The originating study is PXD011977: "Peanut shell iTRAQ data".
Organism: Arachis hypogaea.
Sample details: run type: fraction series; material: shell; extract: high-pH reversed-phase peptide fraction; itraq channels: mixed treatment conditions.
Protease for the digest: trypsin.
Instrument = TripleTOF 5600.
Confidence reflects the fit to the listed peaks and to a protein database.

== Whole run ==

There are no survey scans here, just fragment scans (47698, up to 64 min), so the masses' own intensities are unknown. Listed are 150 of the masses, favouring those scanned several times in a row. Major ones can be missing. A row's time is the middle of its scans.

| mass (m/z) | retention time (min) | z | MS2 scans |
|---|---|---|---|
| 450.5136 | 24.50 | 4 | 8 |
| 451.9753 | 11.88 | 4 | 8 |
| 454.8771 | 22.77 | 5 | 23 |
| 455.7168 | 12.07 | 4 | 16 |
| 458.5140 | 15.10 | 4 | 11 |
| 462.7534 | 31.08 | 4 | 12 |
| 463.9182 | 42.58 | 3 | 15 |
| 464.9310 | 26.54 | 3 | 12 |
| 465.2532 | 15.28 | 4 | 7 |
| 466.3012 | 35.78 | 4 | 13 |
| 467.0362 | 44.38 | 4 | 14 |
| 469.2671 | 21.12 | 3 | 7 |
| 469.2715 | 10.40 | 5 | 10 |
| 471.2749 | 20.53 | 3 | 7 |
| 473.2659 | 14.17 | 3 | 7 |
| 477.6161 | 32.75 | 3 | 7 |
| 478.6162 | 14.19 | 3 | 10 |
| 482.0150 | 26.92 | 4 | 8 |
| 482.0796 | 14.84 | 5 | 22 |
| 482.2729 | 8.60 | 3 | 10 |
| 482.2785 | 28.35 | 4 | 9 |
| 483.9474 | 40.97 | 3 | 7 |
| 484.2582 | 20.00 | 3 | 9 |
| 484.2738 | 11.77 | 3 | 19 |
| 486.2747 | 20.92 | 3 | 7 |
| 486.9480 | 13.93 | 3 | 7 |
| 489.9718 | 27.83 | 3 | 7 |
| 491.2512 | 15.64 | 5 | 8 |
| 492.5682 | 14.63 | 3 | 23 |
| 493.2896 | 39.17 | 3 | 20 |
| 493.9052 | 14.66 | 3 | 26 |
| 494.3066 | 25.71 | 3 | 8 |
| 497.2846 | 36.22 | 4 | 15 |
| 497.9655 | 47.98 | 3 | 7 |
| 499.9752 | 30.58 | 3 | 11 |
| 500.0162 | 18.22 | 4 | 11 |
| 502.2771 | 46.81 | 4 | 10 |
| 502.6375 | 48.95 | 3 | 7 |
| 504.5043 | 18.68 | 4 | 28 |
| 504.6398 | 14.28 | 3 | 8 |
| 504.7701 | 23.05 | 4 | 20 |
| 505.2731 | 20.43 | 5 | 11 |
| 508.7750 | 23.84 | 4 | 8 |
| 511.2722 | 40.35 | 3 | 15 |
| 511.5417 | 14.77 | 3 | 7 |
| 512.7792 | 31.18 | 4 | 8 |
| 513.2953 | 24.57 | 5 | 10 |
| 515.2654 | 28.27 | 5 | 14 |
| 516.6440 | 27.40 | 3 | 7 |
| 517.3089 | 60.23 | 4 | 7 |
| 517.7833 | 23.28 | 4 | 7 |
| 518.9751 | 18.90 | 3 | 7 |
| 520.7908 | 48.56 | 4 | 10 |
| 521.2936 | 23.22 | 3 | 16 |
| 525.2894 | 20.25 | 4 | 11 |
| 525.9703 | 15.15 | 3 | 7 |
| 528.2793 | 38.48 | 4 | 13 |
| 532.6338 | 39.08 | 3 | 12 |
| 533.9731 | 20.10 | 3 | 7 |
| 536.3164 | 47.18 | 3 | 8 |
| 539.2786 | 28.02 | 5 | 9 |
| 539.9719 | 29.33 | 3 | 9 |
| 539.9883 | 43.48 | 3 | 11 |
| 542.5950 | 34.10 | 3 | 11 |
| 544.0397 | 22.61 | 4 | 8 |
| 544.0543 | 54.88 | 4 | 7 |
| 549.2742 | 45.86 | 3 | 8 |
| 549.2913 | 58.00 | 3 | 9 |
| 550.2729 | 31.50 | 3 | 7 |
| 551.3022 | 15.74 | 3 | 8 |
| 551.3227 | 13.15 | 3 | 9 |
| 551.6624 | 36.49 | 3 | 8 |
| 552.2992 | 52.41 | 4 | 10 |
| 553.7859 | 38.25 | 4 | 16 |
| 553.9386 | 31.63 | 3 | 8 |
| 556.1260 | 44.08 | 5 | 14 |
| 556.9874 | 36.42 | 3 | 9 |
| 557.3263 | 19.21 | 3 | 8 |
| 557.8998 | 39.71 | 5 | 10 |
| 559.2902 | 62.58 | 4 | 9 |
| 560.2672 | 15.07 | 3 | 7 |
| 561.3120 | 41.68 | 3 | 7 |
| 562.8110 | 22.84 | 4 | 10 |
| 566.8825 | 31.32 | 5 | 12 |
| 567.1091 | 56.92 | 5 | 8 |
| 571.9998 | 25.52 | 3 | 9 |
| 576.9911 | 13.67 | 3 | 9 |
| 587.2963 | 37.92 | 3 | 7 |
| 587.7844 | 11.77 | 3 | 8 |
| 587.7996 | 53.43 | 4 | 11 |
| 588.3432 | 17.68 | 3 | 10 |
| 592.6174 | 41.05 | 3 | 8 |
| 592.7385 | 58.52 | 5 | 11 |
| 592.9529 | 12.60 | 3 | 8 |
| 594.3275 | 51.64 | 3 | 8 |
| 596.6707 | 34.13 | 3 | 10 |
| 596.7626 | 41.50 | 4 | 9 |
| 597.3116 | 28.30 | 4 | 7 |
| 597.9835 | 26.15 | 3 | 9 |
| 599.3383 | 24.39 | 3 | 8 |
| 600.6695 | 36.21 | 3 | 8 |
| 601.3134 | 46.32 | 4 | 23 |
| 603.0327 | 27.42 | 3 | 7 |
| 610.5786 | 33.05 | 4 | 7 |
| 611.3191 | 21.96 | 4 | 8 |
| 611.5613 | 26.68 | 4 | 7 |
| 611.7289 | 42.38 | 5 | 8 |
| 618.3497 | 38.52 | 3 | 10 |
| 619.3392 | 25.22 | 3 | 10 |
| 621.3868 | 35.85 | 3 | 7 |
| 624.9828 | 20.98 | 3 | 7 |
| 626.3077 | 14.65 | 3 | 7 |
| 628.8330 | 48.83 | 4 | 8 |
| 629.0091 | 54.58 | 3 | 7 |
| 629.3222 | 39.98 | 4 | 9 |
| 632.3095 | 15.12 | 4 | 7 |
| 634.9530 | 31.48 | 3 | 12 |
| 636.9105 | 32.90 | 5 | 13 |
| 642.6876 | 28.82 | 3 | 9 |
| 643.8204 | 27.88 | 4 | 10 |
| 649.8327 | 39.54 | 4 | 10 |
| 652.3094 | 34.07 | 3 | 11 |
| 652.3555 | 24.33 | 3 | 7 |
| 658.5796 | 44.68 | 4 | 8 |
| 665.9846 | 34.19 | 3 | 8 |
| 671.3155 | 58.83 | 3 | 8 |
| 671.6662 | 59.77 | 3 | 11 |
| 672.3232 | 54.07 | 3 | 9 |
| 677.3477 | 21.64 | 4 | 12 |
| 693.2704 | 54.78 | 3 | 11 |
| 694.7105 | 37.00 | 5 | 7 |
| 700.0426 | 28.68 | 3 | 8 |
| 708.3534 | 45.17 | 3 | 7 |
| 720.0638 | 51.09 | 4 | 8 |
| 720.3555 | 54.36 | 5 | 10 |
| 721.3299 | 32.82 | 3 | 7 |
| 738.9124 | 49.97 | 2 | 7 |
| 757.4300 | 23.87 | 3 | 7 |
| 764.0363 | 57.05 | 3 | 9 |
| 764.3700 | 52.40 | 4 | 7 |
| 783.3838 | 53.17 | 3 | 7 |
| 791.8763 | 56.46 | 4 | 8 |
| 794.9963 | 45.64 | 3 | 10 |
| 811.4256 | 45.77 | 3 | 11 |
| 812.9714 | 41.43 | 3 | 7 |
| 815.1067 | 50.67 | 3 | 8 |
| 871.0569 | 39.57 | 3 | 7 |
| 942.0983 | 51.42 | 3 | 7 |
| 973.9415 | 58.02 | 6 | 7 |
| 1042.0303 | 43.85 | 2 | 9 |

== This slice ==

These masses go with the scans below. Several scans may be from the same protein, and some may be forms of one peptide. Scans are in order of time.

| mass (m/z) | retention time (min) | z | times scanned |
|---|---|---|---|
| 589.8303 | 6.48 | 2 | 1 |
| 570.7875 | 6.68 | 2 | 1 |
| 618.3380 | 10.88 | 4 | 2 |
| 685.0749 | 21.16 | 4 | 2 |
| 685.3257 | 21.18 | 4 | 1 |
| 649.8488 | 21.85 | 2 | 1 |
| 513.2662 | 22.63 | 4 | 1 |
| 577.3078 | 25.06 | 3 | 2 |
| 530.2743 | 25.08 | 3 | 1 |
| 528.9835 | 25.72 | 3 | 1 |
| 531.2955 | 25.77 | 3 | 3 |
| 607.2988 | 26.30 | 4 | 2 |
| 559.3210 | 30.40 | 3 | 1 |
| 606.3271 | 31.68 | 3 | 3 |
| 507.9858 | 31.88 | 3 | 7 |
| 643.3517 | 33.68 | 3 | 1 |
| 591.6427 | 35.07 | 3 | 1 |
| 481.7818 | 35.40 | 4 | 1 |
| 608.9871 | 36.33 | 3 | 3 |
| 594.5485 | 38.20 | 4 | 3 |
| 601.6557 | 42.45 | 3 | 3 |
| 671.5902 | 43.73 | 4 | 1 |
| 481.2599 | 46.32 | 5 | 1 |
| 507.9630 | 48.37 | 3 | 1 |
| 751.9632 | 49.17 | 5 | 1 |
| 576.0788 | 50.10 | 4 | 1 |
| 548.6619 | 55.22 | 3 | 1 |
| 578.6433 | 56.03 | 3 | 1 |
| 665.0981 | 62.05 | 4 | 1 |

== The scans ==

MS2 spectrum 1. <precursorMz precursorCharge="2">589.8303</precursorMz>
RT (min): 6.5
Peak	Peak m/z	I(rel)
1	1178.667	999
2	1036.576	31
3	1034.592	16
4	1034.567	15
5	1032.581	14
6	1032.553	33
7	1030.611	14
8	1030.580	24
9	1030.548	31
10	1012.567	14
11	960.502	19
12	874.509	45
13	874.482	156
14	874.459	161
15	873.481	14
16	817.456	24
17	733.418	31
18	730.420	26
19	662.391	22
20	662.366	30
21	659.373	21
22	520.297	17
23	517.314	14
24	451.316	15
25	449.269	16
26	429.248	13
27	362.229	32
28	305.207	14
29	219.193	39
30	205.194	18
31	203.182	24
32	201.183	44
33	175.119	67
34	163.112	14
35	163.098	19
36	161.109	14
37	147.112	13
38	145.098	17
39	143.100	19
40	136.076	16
Candidate: [iTRAQ8plex]-GSAAAAASLR 0.90
From: Protein transport protein Sec61 subunit beta (Ahy_B02g061569, A0A445AL93)
Matched peaks:
- 175.119: y1
- 517.314: y5
- 659.373: y7
- 730.420: y8
- 817.456: y9
- 362.229: b1
- 449.269: b2
- 520.297: b3
- 662.366: b5
- 733.418: b6
- 429.248: y4-NH3
- 873.481: b8-H2O
- 1178.667: precursor

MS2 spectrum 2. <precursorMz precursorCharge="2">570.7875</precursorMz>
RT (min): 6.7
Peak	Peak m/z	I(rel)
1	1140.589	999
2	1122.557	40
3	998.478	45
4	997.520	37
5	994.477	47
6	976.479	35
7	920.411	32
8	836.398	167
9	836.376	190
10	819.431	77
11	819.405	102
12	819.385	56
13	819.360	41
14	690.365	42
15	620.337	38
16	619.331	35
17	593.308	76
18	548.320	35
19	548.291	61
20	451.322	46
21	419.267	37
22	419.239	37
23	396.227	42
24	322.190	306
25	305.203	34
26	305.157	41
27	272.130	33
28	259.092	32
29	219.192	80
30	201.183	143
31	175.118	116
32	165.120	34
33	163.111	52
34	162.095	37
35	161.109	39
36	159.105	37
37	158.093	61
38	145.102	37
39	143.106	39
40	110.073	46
Candidate: [iTRAQ8plex]-NEAAEFR 0.99
From: Proteasome subunit alpha type (Ahy_A01g004655, A0A445ANY1)
Matched peaks:
- 175.118: y1
- 322.190: y2
- 593.308: y5
- 419.267: b1
- 548.291: b2
- 619.331: b3
- 690.365: b4
- 819.405: b5
- 158.093: y1-NH3
- 305.157: y2-NH3
- 1140.589: precursor

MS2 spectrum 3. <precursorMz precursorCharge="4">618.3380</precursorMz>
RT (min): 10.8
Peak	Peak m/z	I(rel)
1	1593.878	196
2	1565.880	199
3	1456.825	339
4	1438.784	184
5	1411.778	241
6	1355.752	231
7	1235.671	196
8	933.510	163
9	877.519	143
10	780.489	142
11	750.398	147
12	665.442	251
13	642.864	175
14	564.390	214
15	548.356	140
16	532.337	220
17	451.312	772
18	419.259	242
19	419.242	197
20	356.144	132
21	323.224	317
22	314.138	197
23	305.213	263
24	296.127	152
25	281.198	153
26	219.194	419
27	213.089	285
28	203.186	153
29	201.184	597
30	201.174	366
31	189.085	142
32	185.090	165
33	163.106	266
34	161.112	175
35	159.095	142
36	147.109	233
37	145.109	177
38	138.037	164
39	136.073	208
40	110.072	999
Candidate: [iTRAQ8plex]-NIAIGRPEEATHPDTLK[iTRAQ8plex] 0.99
From: Tonoplast intrinsic protein 1 (TIP1, A0A445CQW0)
Matched peaks:
- 451.312: y1
- 564.390: y2
- 665.442: y3
- 780.489: y4
- 877.519: y5
- 419.259: b1
- 532.337: b2
- 642.864: b9++
- 1355.752: b10
- 1456.825: b11
- 1593.878: b12
- 1438.784: b11-H2O
- 1565.880: a12
- 185.090: int. PD-CO
- 213.089: int. PD
- 296.127: int. PDT-H2O
- 314.138: int. PDT
- 356.144: int. PEE
- 110.072: imm H
- 305.213: intact tag

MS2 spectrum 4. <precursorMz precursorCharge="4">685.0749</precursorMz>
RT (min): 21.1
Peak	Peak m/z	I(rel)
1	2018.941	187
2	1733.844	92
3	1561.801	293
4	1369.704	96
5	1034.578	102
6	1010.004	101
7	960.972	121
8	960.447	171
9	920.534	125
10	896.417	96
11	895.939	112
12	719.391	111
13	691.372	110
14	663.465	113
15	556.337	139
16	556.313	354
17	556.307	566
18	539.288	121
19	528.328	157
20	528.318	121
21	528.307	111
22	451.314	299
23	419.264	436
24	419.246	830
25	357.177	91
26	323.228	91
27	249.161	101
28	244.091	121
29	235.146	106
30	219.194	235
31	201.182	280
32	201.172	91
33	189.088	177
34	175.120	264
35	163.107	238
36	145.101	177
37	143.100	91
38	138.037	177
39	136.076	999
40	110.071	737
Candidate: [iTRAQ8plex]-NHYVEGGDAGNRENYINELIR 0.99
From: 60S ribosomal protein (Ahy_B05g074249, A0A444YYB3)
Matched peaks:
- 175.120: y1
- 920.534: y7
- 1034.578: y8
- 1561.801: y13
- 1733.844: y15
- 895.939: y16++
- 960.447: y17++
- 2018.941: y18
- 1010.004: y18++
- 419.264: b1
- 556.313: b2
- 719.391: b3
- 539.288: b2-NH3
- 528.318: a2
- 691.372: a3
- 244.091: int. EN
- 357.177: int. INE
- 110.071: imm H
- 136.076: imm Y

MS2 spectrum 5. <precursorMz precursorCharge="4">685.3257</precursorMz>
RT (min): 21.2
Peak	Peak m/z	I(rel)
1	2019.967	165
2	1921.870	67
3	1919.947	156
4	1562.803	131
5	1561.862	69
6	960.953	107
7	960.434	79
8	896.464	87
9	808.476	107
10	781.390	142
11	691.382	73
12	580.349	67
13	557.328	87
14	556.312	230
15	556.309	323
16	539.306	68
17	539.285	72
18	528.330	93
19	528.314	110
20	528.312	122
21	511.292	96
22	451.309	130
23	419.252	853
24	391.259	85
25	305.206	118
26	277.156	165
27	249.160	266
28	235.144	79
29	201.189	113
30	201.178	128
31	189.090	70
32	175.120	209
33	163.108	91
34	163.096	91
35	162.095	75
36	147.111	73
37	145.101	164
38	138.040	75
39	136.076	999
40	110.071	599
Candidate: [iTRAQ8plex]-NHYVEGGDAGNRENYINELIR as its M+1 isotope 0.25; or [iTRAQ8plex]-NHYVEGGDAGN[Deamidated]RENYINELIR 0.20; or [iTRAQ8plex]-NHYVEGGDAGNREN[Deamidated]YINELIR 0.15; or [iTRAQ8plex]-NHYVEGGDAGNRENYIN[Deamidated]ELIR 0.15
From: 60S ribosomal protein (Ahy_B05g074249, A0A444YYB3), if the peptide is right
Matched peaks, assuming the first:
- 175.120: y1
- 1561.862: y13
- 781.390: y13++
- 1919.947: y17
- 960.434: y17++
- 419.252: b1
- 556.312: b2
- 539.285: b2-NH3
- 391.259: a1
- 528.314: a2
- 691.382: a3
- 249.160: int. YI-CO
- 277.156: int. YI
- 110.071: imm H
- 136.076: imm Y
- 305.206: intact tag

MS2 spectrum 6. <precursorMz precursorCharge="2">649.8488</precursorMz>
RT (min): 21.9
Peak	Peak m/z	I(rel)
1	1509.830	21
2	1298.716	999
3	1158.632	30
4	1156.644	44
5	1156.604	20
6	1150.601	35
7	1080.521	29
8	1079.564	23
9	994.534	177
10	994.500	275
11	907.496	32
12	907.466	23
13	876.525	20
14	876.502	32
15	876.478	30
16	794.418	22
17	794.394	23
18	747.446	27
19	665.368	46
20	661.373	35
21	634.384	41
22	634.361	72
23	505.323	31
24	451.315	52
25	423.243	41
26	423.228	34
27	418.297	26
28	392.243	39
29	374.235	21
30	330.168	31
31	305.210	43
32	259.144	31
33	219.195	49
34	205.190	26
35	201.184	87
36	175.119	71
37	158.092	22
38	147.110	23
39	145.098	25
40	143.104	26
Candidate: [iTRAQ8plex]-SLEIEFTR 0.99
From: Signal peptide peptidase (Ahy_A10g048128, A0A445B4H1)
Matched peaks:
- 175.119: y1
- 423.228: y3
- 665.368: y5
- 794.394: y6
- 907.496: y7
- 392.243: b1
- 505.323: b2
- 634.361: b3
- 747.446: b4
- 876.502: b5
- 158.092: y1-NH3
- 259.144: y2-NH3
- 1298.716: precursor
- 305.210: intact tag

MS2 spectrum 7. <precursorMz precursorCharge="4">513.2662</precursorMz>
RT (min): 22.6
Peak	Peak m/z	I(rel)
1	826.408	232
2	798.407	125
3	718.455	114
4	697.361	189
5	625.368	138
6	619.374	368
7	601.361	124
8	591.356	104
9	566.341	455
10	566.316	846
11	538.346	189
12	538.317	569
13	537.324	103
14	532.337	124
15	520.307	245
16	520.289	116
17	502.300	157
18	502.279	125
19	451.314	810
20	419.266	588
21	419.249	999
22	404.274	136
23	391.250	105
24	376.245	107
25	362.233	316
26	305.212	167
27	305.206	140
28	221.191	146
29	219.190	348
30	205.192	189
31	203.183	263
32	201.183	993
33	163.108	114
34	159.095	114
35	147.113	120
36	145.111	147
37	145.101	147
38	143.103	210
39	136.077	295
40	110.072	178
Candidate: [iTRAQ8plex]-NTVVAAFDN[Deamidated]GMSSK[iTRAQ8plex] 0.50; or [iTRAQ8plex]-NTVVAAFDNGMSSK[iTRAQ8plex] as its M+1 isotope 0.40
From: protein disulfide-isomerase (Ahy_A07g037335, A0A444Y916)
Matched peaks, assuming the first:
- 451.314: y1
- 538.346: y2
- 625.368: y3
- 419.249: b1
- 520.307: b2
- 619.374: b3
- 718.455: b4
- 502.300: b2-H2O
- 601.361: b3-H2O
- 391.250: a1
- 591.356: a3
- 305.212: intact tag

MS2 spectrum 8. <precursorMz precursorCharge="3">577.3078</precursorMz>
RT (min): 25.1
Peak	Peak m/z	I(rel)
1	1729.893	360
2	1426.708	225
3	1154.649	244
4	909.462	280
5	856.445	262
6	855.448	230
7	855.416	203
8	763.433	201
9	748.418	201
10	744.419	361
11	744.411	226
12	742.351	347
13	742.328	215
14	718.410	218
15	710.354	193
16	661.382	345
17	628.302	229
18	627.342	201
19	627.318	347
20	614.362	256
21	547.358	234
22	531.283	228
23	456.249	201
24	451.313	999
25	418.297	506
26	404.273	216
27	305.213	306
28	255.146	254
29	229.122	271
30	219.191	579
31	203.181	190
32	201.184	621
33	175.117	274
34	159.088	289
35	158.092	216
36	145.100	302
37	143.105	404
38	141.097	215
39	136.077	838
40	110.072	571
Candidate: [iTRAQ8plex]-LENTLLDGNPSPR 0.99
From: non-specific serine/threonine protein kinase (Ahy_A01g003036, A0A445ARV9)
Matched peaks:
- 175.117: y1
- 456.249: y4
- 627.318: y6
- 742.351: y7
- 855.416: y8
- 418.297: b1
- 547.358: b2
- 661.382: b3
- 158.092: y1-NH3
- 255.146: y2-NH3
- 744.419: b4-H2O
- 305.213: intact tag

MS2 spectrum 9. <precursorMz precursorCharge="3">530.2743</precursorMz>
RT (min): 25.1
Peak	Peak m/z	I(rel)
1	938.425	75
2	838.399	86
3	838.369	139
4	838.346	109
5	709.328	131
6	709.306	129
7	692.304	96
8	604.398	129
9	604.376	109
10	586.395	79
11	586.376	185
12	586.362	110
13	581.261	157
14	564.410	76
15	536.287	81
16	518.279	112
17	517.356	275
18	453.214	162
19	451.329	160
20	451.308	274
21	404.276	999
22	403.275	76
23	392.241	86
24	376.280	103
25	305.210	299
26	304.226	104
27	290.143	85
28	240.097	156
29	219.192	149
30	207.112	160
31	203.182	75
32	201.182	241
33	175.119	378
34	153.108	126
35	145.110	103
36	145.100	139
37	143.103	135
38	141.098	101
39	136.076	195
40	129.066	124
Candidate: [iTRAQ8plex]-VISFEQQYDR 0.99
From: Malic enzyme (Ahy_B02g058031, A0A445ADN6)
Matched peaks:
- 175.119: y1
- 290.143: y2
- 453.214: y3
- 581.261: y4
- 709.328: y5
- 838.369: y6
- 404.276: b1
- 517.356: b2
- 604.398: b3
- 692.304: y5-NH3
- 586.395: b3-H2O
- 376.280: a1
- 136.076: imm Y
- 305.210: intact tag

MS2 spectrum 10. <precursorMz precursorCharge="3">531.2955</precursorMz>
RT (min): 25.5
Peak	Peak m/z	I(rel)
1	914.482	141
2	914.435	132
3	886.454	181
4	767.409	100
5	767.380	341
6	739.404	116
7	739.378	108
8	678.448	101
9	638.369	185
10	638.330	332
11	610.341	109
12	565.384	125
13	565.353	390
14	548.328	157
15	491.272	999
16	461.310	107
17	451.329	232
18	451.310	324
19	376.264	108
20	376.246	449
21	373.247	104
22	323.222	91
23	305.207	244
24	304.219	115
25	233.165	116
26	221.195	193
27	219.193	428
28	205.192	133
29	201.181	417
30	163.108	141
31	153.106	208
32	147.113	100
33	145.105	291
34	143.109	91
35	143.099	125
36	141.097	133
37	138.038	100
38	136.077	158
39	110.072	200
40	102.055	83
Candidate: [iTRAQ8plex]-AN[Deamidated]FEFINK[iTRAQ8plex] 0.99
From: Xylose isomerase (Ahy_B03g064806, A0A445A0D9)
Matched peaks:
- 451.310: y1
- 565.353: y2
- 678.448: y3
- 376.246: b1
- 491.272: b2
- 638.330: b3
- 767.380: b4
- 914.435: b5
- 548.328: y2-NH3
- 610.341: a3
- 739.378: a4
- 886.454: a5
- 102.055: imm E
- 305.207: intact tag

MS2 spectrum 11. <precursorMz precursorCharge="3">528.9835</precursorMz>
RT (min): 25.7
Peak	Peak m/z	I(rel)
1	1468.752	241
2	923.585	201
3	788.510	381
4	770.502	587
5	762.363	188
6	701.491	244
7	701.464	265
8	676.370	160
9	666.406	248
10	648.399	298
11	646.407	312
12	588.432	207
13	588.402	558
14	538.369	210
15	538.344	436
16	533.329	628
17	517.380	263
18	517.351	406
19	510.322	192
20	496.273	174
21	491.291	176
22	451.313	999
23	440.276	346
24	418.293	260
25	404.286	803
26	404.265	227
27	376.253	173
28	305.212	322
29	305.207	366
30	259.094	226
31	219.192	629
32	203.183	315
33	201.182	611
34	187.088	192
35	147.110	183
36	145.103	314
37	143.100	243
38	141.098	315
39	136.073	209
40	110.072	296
Candidate: [iTRAQ8plex]-VLALSMQSK[iTRAQ8plex] 0.99
From: Exocyst complex component Sec3 PIP2-binding N-terminal domain-containing protein (Ahy_B06g086057, A0A444YWN3)
Matched peaks:
- 451.313: y1
- 538.344: y2
- 666.406: y3
- 404.286: b1
- 517.351: b2
- 588.402: b3
- 701.491: b4
- 788.510: b5
- 648.399: y3-H2O
- 770.502: b5-H2O
- 305.212: intact tag

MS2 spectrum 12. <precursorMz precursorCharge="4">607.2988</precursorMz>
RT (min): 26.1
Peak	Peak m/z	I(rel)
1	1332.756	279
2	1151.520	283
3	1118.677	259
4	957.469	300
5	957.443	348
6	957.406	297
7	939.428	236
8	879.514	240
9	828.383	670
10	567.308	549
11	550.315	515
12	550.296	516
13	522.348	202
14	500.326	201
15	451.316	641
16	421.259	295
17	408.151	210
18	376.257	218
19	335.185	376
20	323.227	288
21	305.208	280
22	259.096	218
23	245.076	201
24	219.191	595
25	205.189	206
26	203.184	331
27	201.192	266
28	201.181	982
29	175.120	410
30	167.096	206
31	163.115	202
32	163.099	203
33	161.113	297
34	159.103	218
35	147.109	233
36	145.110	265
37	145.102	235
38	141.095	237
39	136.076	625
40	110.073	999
Candidate: [iTRAQ8plex]-FDK[iTRAQ8plex]FEGHEYDEFVR 0.99
From: protein disulfide-isomerase (Ahy_A07g037335, A0A444Y916)
Matched peaks:
- 175.120: y1
- 421.259: y3
- 550.296: y4
- 828.383: y6
- 957.443: y7
- 1151.520: y9
- 567.308: b2
- 500.326: b3++
- 1332.756: b6
- 939.428: y7-H2O
- 110.073: imm H
- 136.076: imm Y

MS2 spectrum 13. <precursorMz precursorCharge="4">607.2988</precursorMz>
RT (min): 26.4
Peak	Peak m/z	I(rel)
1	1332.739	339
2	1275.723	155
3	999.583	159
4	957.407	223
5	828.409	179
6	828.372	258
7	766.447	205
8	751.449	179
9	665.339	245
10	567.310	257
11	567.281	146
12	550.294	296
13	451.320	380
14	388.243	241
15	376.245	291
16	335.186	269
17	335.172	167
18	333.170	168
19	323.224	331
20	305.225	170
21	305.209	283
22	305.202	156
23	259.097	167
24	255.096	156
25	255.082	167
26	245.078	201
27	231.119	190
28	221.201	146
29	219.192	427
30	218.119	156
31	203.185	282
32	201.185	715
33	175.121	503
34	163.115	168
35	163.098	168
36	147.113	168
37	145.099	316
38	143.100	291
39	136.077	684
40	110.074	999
Same precursor as scan 12 and at about the same time. The peaks in common include scan 12's b2, b6, y1, y4 and y6.
Candidate: [iTRAQ8plex]-FDK[iTRAQ8plex]FEGHEYDEFVR 0.99
From: protein disulfide-isomerase (Ahy_A07g037335, A0A444Y916)
Matched peaks:
- 175.121: y1
- 550.294: y4
- 665.339: y5
- 333.170: y5++
- 828.372: y6
- 957.407: y7
- 567.310: b2
- 999.583: b3
- 1275.723: b5
- 1332.739: b6
- 766.447: int. K[iTRAQ8plex]FEG
- 110.074: imm H
- 136.077: imm Y
- 305.209: intact tag

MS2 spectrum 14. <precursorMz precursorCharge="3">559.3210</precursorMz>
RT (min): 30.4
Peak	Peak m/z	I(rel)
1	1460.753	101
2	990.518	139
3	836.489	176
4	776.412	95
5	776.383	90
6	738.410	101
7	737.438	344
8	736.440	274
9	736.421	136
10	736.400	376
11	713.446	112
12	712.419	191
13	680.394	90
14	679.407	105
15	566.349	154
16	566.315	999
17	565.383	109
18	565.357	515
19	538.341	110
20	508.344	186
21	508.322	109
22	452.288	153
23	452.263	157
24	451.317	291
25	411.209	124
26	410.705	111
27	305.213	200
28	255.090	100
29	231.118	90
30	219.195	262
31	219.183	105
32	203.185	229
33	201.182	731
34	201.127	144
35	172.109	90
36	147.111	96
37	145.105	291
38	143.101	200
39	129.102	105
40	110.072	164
Candidate: [iTRAQ8plex]-FNIGVQFGGK[iTRAQ8plex] as its M+1 isotope 0.85
From: Alpha-carbonic anhydrase domain-containing protein (Ahy_A02g005624, A0A445E7P8)
Matched peaks:
- 451.317: y1
- 508.344: y2
- 565.357: y3
- 712.419: y4
- 452.288: b1
- 566.315: b2
- 679.407: b3
- 736.421: b4
- 538.341: a2
- 305.213: intact tag

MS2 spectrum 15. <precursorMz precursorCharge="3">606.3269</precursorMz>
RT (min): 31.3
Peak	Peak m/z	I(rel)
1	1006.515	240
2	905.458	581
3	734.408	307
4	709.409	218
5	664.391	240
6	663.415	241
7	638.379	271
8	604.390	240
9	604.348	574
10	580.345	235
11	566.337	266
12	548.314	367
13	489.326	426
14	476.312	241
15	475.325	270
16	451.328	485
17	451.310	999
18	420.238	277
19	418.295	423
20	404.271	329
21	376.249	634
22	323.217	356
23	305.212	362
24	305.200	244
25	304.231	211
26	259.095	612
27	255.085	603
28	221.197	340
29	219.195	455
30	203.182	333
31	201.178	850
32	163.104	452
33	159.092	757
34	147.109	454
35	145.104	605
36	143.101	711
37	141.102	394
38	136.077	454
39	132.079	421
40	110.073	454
Candidate: [iTRAQ8plex]-AIDWDTFPDK[iTRAQ8plex] as its M+1 isotope 0.99
From: Alpha-1,4 glucan phosphorylase (Ahy_A03g010843, A0A445DNP8)
Matched peaks:
- 451.310: y1
- 566.337: y2
- 663.415: y3
- 376.249: b1
- 489.326: b2
- 604.348: b3
- 905.458: b5
- 1006.515: b6
- 548.314: y2-H2O
- 159.092: imm W
- 305.212: intact tag

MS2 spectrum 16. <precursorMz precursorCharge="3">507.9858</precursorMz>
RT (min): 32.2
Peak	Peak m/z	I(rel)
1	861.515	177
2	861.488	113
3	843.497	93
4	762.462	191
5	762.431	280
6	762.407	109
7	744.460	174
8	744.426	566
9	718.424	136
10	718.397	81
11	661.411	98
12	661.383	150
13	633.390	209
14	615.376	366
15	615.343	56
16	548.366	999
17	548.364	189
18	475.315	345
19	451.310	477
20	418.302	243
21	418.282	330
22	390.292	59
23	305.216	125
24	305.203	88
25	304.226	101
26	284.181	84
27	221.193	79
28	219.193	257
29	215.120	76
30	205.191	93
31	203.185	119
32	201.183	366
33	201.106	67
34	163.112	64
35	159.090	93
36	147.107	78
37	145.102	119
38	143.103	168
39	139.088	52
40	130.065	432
Candidate: [iTRAQ8plex]-LGWTVIPK[iTRAQ8plex] 0.99
From: Aminotransferase class I/classII large domain-containing protein (Ahy_A02g005786, A0A445E7W0)
Matched peaks:
- 451.310: y1
- 548.366: y2
- 418.302: b1
- 475.315: b2
- 661.411: b3
- 762.431: b4
- 861.515: b5
- 744.426: b4-H2O
- 843.497: b5-H2O
- 390.292: a1
- 633.390: a3
- 159.090: imm W
- 305.216: intact tag

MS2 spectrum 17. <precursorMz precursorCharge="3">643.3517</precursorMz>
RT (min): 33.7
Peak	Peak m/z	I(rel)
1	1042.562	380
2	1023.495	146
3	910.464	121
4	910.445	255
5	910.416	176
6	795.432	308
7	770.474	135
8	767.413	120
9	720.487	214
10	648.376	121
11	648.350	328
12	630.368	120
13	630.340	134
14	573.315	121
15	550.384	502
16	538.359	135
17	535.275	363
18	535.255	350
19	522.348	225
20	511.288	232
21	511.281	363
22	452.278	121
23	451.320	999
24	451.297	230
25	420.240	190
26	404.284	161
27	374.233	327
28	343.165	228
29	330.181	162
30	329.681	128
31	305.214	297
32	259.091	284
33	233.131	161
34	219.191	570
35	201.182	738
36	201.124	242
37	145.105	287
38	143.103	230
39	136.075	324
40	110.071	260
Candidate: [iTRAQ8plex]-DDLFN[Deamidated]INAGIVK[iTRAQ8plex] 0.95
From: Malate dehydrogenase (Ahy_A03g014799, A0A445DYK2)
Matched peaks:
- 451.320: y1
- 550.384: y2
- 720.487: y4
- 420.240: b1
- 535.275: b2
- 648.350: b3
- 795.432: b4
- 910.445: b5
- 1023.495: b6
- 630.340: b3-H2O
- 767.413: a4
- 343.165: int. N[Deamidated]IN
- 305.214: intact tag

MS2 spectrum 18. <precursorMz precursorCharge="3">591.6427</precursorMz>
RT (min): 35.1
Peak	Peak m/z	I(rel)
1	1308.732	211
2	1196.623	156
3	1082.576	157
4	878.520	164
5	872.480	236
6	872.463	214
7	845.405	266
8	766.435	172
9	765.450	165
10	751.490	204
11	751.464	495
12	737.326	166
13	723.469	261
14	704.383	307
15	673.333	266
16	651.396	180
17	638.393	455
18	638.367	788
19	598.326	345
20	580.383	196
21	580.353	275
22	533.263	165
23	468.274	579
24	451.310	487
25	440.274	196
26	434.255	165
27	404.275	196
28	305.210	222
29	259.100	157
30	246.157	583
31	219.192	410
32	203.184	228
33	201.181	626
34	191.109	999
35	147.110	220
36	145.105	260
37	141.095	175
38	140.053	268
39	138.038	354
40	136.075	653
Candidate: [iTRAQ8plex]-YLGLLATGM[Oxidation]TADAR 0.90
From: Proteasome subunit alpha type (Ahy_A01g004655, A0A445ANY1)
Matched peaks:
- 246.157: y2
- 533.263: y5
- 737.326: y7
- 468.274: b1
- 638.393: b3
- 751.464: b4
- 673.333: y7-CH4SO
- 845.405: y9-CH4SO
- 440.274: a1
- 723.469: a4
- 136.075: imm Y
- 305.210: intact tag

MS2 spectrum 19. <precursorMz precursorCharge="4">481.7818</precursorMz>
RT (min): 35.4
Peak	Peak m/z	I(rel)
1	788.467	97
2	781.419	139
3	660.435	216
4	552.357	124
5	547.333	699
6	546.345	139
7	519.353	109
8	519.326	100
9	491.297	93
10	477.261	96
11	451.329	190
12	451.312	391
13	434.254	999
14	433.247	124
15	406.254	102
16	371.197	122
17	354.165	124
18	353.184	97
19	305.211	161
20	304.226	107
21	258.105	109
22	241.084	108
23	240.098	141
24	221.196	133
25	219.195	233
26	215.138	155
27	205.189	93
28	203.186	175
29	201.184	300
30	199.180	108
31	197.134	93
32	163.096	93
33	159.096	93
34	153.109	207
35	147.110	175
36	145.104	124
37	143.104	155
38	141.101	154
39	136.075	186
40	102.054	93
Candidate: [iTRAQ8plex]-EILQEIINNTK[iTRAQ8plex] as its M+1 isotope 0.50; or [iTRAQ8plex]-EILQEIIN[Deamidated]NTK[iTRAQ8plex] 0.25; or [iTRAQ8plex]-EILQEIINN[Deamidated]TK[iTRAQ8plex] 0.20
From: 26S proteasome non-ATPase regulatory subunit 2 homolog (Ahy_A03g015199, A0A445E060)
Matched peaks, assuming the first:
- 451.312: y1
- 552.357: y2
- 434.254: b1
- 547.333: b2
- 660.435: b3
- 788.467: b4
- 406.254: a1
- 519.353: a2
- 477.261: precursor-NH3++++
- 102.054: imm E
- 305.211: intact tag

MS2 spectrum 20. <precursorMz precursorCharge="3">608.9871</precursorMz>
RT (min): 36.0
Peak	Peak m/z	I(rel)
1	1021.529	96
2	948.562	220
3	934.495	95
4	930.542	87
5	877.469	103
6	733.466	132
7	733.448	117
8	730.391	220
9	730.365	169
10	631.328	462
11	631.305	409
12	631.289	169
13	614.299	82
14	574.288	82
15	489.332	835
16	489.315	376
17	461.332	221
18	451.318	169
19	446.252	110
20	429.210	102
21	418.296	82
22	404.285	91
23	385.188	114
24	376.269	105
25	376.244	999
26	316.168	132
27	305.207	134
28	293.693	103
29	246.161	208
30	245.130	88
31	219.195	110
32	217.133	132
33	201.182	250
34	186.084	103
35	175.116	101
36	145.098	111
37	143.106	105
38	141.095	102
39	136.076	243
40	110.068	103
Candidate: [iTRAQ8plex]-ALPFASGFVGQAEAR 0.99
From: RuvB-like helicase (Ahy_B09g094897, A0A444XCD3)
Matched peaks:
- 175.116: y1
- 246.161: y2
- 446.252: y4
- 574.288: y5
- 631.305: y6
- 316.168: y6++
- 730.391: y7
- 877.469: y8
- 934.495: y9
- 1021.529: y10
- 376.244: b1
- 489.332: b2
- 733.448: b4
- 948.562: b7
- 429.210: y4-NH3
- 614.299: y6-NH3
- 930.542: b7-H2O
- 461.332: a2
- 217.133: int. PF-CO
- 245.130: int. PF

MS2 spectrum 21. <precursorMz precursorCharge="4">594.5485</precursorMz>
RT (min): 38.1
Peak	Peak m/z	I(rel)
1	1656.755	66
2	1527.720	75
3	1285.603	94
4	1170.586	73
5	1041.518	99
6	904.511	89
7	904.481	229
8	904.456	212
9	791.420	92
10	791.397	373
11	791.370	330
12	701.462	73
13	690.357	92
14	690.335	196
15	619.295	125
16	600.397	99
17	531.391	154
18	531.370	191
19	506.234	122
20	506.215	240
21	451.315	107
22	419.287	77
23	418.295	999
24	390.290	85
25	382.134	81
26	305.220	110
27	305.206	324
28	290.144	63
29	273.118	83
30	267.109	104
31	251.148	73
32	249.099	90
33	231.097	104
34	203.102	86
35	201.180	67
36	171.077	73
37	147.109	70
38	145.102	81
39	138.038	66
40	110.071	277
Candidate: [iTRAQ8plex]-ILSTEEIDEHLTAISERD 0.99
From: Proteasome subunit alpha type (Ahy_A01g004655, A0A445ANY1)
Matched peaks:
- 290.144: y2
- 506.215: y4
- 619.295: y5
- 690.335: y6
- 791.397: y7
- 904.481: y8
- 1041.518: y9
- 1170.586: y10
- 1285.603: y11
- 1527.720: y13
- 1656.755: y14
- 418.295: b1
- 531.391: b2
- 273.118: y2-NH3
- 600.397: b3-H2O
- 701.462: b4-H2O
- 390.290: a1
- 203.102: int. TE-CO
- 231.097: int. TE
- 249.099: int. EH-H2O
- 251.148: int. HL
- 267.109: int. EH
- 382.134: int. DEH
- 110.071: imm H
- 305.206: intact tag

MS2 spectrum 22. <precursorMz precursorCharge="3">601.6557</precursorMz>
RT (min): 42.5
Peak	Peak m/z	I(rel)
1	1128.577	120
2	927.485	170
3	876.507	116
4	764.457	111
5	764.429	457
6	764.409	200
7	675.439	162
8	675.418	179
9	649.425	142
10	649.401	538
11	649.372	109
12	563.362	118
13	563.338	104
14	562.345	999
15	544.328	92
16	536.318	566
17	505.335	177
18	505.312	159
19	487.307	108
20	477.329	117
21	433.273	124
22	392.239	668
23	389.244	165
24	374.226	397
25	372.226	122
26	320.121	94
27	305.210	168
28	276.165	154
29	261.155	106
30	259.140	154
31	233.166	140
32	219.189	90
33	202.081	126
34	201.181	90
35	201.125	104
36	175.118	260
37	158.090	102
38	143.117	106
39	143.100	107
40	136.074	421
Candidate: [iTRAQ8plex]-SIGISNYDIFLTR 0.99
From: NADP-dependent oxidoreductase domain-containing protein (Ahy_B03g068028, A0A445A8S3)
Matched peaks:
- 175.118: y1
- 276.165: y2
- 389.244: y3
- 536.318: y4
- 649.401: y5
- 764.429: y6
- 927.485: y7
- 1128.577: y9
- 392.239: b1
- 505.335: b2
- 562.345: b3
- 675.439: b4
- 876.507: b6
- 158.090: y1-NH3
- 259.140: y2-NH3
- 372.226: y3-NH3
- 487.307: b2-H2O
- 544.328: b3-H2O
- 477.329: a2
- 201.125: int. IS
- 202.081: int. SN
- 233.166: int. IF-CO
- 261.155: int. IF
- 136.074: imm Y
- 305.210: intact tag

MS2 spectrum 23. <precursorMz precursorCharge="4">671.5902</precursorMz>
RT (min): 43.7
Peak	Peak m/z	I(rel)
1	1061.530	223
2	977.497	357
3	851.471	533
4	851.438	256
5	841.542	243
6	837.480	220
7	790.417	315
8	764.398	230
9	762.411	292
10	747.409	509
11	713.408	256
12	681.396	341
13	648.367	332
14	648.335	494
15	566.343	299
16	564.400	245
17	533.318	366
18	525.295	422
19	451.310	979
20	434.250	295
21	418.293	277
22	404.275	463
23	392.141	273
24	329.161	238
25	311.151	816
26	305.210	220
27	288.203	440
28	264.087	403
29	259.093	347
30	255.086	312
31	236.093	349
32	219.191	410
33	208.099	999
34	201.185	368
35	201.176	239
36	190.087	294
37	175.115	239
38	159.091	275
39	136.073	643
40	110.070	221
Candidate: no reliable match

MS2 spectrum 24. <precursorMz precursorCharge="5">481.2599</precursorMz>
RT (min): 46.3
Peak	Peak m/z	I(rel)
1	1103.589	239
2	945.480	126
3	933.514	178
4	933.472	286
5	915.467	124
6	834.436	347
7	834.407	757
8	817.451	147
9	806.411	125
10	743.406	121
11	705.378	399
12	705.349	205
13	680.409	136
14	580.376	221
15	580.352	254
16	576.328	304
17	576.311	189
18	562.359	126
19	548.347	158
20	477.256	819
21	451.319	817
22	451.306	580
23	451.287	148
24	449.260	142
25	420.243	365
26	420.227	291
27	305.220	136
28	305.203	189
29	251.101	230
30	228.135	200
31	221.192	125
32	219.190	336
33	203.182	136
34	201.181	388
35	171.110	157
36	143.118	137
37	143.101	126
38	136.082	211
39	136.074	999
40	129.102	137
Candidate: [iTRAQ8plex]-N[Deamidated]GVEEVLGLGALSDYEK[iTRAQ8plex] 0.99
From: Malate dehydrogenase (Ahy_A03g014799, A0A445DYK2)
Matched peaks:
- 451.319: y1
- 580.352: y2
- 743.406: y3
- 945.480: y5
- 420.243: b1
- 477.256: b2
- 576.328: b3
- 705.378: b4
- 834.407: b5
- 933.472: b6
- 1103.589: b8
- 562.359: y2-H2O
- 915.467: b6-H2O
- 449.260: a2
- 548.347: a3
- 806.411: a5
- 143.118: int. LG-CO
- 171.110: int. LG
- 228.135: int. GLG
- 136.074: imm Y

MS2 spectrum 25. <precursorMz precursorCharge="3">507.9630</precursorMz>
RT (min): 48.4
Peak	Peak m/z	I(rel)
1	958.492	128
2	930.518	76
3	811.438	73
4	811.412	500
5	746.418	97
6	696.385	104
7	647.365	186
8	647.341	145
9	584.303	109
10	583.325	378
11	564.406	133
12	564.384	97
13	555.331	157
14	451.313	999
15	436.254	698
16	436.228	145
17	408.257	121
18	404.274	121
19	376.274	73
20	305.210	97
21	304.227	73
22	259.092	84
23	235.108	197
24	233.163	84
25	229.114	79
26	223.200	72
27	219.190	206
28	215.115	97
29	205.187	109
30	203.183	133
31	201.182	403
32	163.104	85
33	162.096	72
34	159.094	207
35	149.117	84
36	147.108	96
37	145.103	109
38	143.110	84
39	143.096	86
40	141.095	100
Candidate: [iTRAQ8plex]-MFIDFLK[iTRAQ8plex] 0.99
From: Apoptosis inhibitor 5 (Ahy_A03g011478, A0A445DQT5)
Matched peaks:
- 451.313: y1
- 564.406: y2
- 436.254: b1
- 583.325: b2
- 696.385: b3
- 811.438: b4
- 958.492: b5
- 408.257: a1
- 555.331: a2
- 930.518: a5
- 229.114: int. ID
- 305.210: intact tag

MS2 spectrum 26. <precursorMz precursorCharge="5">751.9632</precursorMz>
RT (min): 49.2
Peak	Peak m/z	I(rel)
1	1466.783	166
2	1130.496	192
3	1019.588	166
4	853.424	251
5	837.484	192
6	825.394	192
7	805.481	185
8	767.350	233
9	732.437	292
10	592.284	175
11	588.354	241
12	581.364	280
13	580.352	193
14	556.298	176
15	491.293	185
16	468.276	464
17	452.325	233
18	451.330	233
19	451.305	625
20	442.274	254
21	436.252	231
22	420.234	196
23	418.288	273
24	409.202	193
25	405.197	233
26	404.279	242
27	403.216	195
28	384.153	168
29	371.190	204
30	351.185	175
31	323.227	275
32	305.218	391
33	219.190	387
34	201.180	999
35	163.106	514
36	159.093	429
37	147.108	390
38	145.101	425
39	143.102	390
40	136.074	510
Candidate: unassigned

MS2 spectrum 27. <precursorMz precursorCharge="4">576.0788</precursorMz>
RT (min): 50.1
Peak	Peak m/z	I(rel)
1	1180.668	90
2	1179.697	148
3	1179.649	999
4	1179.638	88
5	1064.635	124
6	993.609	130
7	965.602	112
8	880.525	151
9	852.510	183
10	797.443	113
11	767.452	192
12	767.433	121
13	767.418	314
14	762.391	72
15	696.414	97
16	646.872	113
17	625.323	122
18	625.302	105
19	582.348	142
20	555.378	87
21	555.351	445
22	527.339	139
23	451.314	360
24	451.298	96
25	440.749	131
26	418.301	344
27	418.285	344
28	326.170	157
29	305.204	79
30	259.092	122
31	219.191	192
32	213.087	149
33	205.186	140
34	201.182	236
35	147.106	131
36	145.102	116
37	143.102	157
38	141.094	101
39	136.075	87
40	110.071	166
Candidate: [iTRAQ8plex]-IHPDLLADIVITNMK[iTRAQ8plex] 0.99
From: Symplekin (Ahy_A08g038633, A0A445BTX5)
Matched peaks:
- 451.314: y1
- 582.348: y2
- 696.414: y3
- 797.443: y4
- 418.301: b1
- 555.351: b2
- 767.433: b4
- 880.525: b5
- 440.749: b5++
- 993.609: b6
- 1064.635: b7
- 1179.649: b8
- 646.872: b9++
- 527.339: a2
- 852.510: a5
- 965.602: a6
- 213.087: int. PD
- 326.170: int. PDL
- 625.323: int. PDLLAD
- 110.071: imm H
- 1180.668: b8 iso1

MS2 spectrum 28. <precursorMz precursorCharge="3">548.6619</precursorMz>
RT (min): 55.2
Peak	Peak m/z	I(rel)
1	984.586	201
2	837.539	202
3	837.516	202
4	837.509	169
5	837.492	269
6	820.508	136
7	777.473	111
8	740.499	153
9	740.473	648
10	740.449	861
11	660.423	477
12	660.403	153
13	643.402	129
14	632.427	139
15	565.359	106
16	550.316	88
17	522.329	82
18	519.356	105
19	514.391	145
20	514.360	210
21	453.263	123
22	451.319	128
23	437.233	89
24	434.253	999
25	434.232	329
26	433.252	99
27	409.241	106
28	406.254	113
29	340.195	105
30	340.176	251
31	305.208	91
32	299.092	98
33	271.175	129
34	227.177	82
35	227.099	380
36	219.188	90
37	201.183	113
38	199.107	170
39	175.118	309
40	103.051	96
Candidate: [iTRAQ8plex]-ELIFPPELLLR 0.99
From: Uncharacterized protein (Ahy_A08g039110, A0A445BV90)
Matched peaks:
- 175.118: y1
- 514.360: y4
- 643.402: y5
- 740.473: y6
- 837.516: y7
- 984.586: y8
- 434.253: b1
- 660.423: b3
- 271.175: y2-NH3
- 406.254: a1
- 632.427: a3
- 199.107: int. PE-CO
- 227.099: int. PE
- 227.177: int. LI
- 437.233: int. PPEL
- 453.263: int. PELL
- 550.316: int. PPELL
- 305.208: intact tag

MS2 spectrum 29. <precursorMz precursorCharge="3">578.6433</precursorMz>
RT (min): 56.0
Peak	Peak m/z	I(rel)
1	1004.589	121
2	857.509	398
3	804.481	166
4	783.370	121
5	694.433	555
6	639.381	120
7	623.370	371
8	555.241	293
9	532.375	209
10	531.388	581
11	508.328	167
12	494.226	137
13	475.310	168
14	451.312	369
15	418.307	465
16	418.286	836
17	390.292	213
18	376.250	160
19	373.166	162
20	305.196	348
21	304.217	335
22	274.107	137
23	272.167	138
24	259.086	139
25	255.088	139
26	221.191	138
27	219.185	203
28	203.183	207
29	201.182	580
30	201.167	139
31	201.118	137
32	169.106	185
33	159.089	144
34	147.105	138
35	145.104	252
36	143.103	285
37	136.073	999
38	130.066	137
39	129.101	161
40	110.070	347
Candidate: no reliable match

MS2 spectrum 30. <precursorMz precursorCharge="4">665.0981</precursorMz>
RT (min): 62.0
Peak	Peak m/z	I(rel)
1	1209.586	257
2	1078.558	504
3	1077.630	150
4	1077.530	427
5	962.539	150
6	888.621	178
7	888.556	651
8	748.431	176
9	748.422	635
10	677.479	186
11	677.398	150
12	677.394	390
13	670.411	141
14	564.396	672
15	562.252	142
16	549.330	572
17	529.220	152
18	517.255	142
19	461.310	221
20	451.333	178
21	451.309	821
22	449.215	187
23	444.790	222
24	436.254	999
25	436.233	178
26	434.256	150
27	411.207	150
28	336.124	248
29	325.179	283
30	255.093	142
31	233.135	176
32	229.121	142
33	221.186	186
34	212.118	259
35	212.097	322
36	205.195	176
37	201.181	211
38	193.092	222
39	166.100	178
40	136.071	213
Candidate: [iTRAQ8plex]-MIQAVDDMLGYDIPNLLK[iTRAQ8plex] 0.99
From: GrpE protein homolog (Ahy_A07g031245, A0A445C3C5)
Matched peaks:
- 451.309: y1
- 564.396: y2
- 677.479: y3
- 888.556: y5
- 444.790: y5++
- 436.254: b1
- 549.330: b2
- 677.394: b3
- 748.431: b4
- 962.539: b6
- 1077.530: b7
- 212.097: int. PN
- 325.179: int. IPN
- 136.071: imm Y

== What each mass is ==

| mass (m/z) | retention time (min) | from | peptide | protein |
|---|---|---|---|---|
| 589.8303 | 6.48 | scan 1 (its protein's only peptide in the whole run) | [iTRAQ8plex]-GSAAAAASLR | Protein transport protein Sec61 subunit beta (A0A445AL93) (rests on one peptide) |
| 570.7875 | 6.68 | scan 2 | [iTRAQ8plex]-NEAAEFR | Proteasome subunit alpha type (A0A445ANY1) |
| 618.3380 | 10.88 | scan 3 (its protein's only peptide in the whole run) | [iTRAQ8plex]-NIAIGRPEEATHPDTLK[iTRAQ8plex] | TIP1 (rests on one peptide) |
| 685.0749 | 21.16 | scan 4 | [iTRAQ8plex]-NHYVEGGDAGNRENYINELIR | 60S ribosomal protein (A0A444YYB3) |
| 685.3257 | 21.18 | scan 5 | [iTRAQ8plex]-NHYVEGGDAGNRENYINELIR as its M+1 isotope (only a guess) | 60S ribosomal protein (A0A444YYB3), if the peptide is right |
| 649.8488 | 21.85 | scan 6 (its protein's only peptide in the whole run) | [iTRAQ8plex]-SLEIEFTR | Signal peptide peptidase (A0A445B4H1) (rests on one peptide) |
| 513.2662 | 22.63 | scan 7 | [iTRAQ8plex]-NTVVAAFDN[Deamidated]GMSSK[iTRAQ8plex] (uncertain) | protein disulfide-isomerase (A0A444Y916) |
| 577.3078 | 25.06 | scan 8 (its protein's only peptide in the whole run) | [iTRAQ8plex]-LENTLLDGNPSPR | non-specific serine/threonine protein kinase (A0A445ARV9) (rests on one peptide) |
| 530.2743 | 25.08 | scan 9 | [iTRAQ8plex]-VISFEQQYDR | Malic enzyme (A0A445ADN6) |
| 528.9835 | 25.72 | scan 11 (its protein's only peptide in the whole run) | [iTRAQ8plex]-VLALSMQSK[iTRAQ8plex] | Exocyst complex component Sec3 PIP2-binding N-terminal domain-containing protein (A0A444YWN3) (rests on one peptide) |
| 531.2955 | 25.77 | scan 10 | [iTRAQ8plex]-AN[Deamidated]FEFINK[iTRAQ8plex] | Xylose isomerase (A0A445A0D9) |
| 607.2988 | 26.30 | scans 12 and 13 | [iTRAQ8plex]-FDK[iTRAQ8plex]FEGHEYDEFVR | protein disulfide-isomerase (A0A444Y916) |
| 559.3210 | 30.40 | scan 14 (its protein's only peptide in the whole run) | [iTRAQ8plex]-FNIGVQFGGK[iTRAQ8plex] as its M+1 isotope | Alpha-carbonic anhydrase domain-containing protein (A0A445E7P8) (rests on one peptide) |
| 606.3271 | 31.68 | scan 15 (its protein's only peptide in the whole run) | [iTRAQ8plex]-AIDWDTFPDK[iTRAQ8plex] as its M+1 isotope | Alpha-1,4 glucan phosphorylase (A0A445DNP8) (rests on one peptide) |
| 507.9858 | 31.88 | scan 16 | [iTRAQ8plex]-LGWTVIPK[iTRAQ8plex] | Aminotransferase class I/classII large domain-containing protein (A0A445E7W0) |
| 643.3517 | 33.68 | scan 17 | [iTRAQ8plex]-DDLFN[Deamidated]INAGIVK[iTRAQ8plex] | Malate dehydrogenase (A0A445DYK2) |
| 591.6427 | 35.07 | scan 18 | [iTRAQ8plex]-YLGLLATGM[Oxidation]TADAR | Proteasome subunit alpha type (A0A445ANY1) |
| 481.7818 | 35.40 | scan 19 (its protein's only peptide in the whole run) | [iTRAQ8plex]-EILQEIINNTK[iTRAQ8plex] as its M+1 isotope (uncertain) | 26S proteasome non-ATPase regulatory subunit 2 homolog (A0A445E060) (rests on one peptide) |
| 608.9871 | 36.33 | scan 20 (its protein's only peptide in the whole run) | [iTRAQ8plex]-ALPFASGFVGQAEAR | RuvB-like helicase (A0A444XCD3) (rests on one peptide) |
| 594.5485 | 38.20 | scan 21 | [iTRAQ8plex]-ILSTEEIDEHLTAISERD | Proteasome subunit alpha type (A0A445ANY1) |
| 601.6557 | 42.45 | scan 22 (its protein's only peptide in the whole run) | [iTRAQ8plex]-SIGISNYDIFLTR | NADP-dependent oxidoreductase domain-containing protein (A0A445A8S3) (rests on one peptide) |
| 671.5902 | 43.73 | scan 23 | unlabelled | - |
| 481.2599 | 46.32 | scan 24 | [iTRAQ8plex]-N[Deamidated]GVEEVLGLGALSDYEK[iTRAQ8plex] | Malate dehydrogenase (A0A445DYK2) |
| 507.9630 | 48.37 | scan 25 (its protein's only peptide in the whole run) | [iTRAQ8plex]-MFIDFLK[iTRAQ8plex] | Apoptosis inhibitor 5 (A0A445DQT5) (rests on one peptide) |
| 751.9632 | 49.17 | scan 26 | unlabelled | - |
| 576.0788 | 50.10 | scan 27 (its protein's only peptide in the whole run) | [iTRAQ8plex]-IHPDLLADIVITNMK[iTRAQ8plex] | Symplekin (A0A445BTX5) (rests on one peptide) |
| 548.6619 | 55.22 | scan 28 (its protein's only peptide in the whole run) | [iTRAQ8plex]-ELIFPPELLLR | Uncharacterized protein (A0A445BV90) (rests on one peptide) |
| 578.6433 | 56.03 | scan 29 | unlabelled | - |
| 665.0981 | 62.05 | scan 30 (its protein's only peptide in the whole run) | [iTRAQ8plex]-MIQAVDDMLGYDIPNLLK[iTRAQ8plex] | GrpE protein homolog (A0A445C3C5) (rests on one peptide) |

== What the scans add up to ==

- Scans 2, 18 and 21: 3 peptides of Proteasome subunit alpha type (Ahy_A01g004655, A0A445ANY1). These scans cover residues 75-88, 96-102 and 229-246 of its 246 residues.
- Scans 7, 12 and 13: 2 peptides of protein disulfide-isomerase (Ahy_A07g037335, A0A444Y916). These scans cover residues 217-230 and 371-384 of its 541 residues.
- Scans 17 and 24: 2 peptides of Malate dehydrogenase (Ahy_A03g014799, A0A445DYK2). These scans cover residues 120-131 and 306-322 of its 345 residues.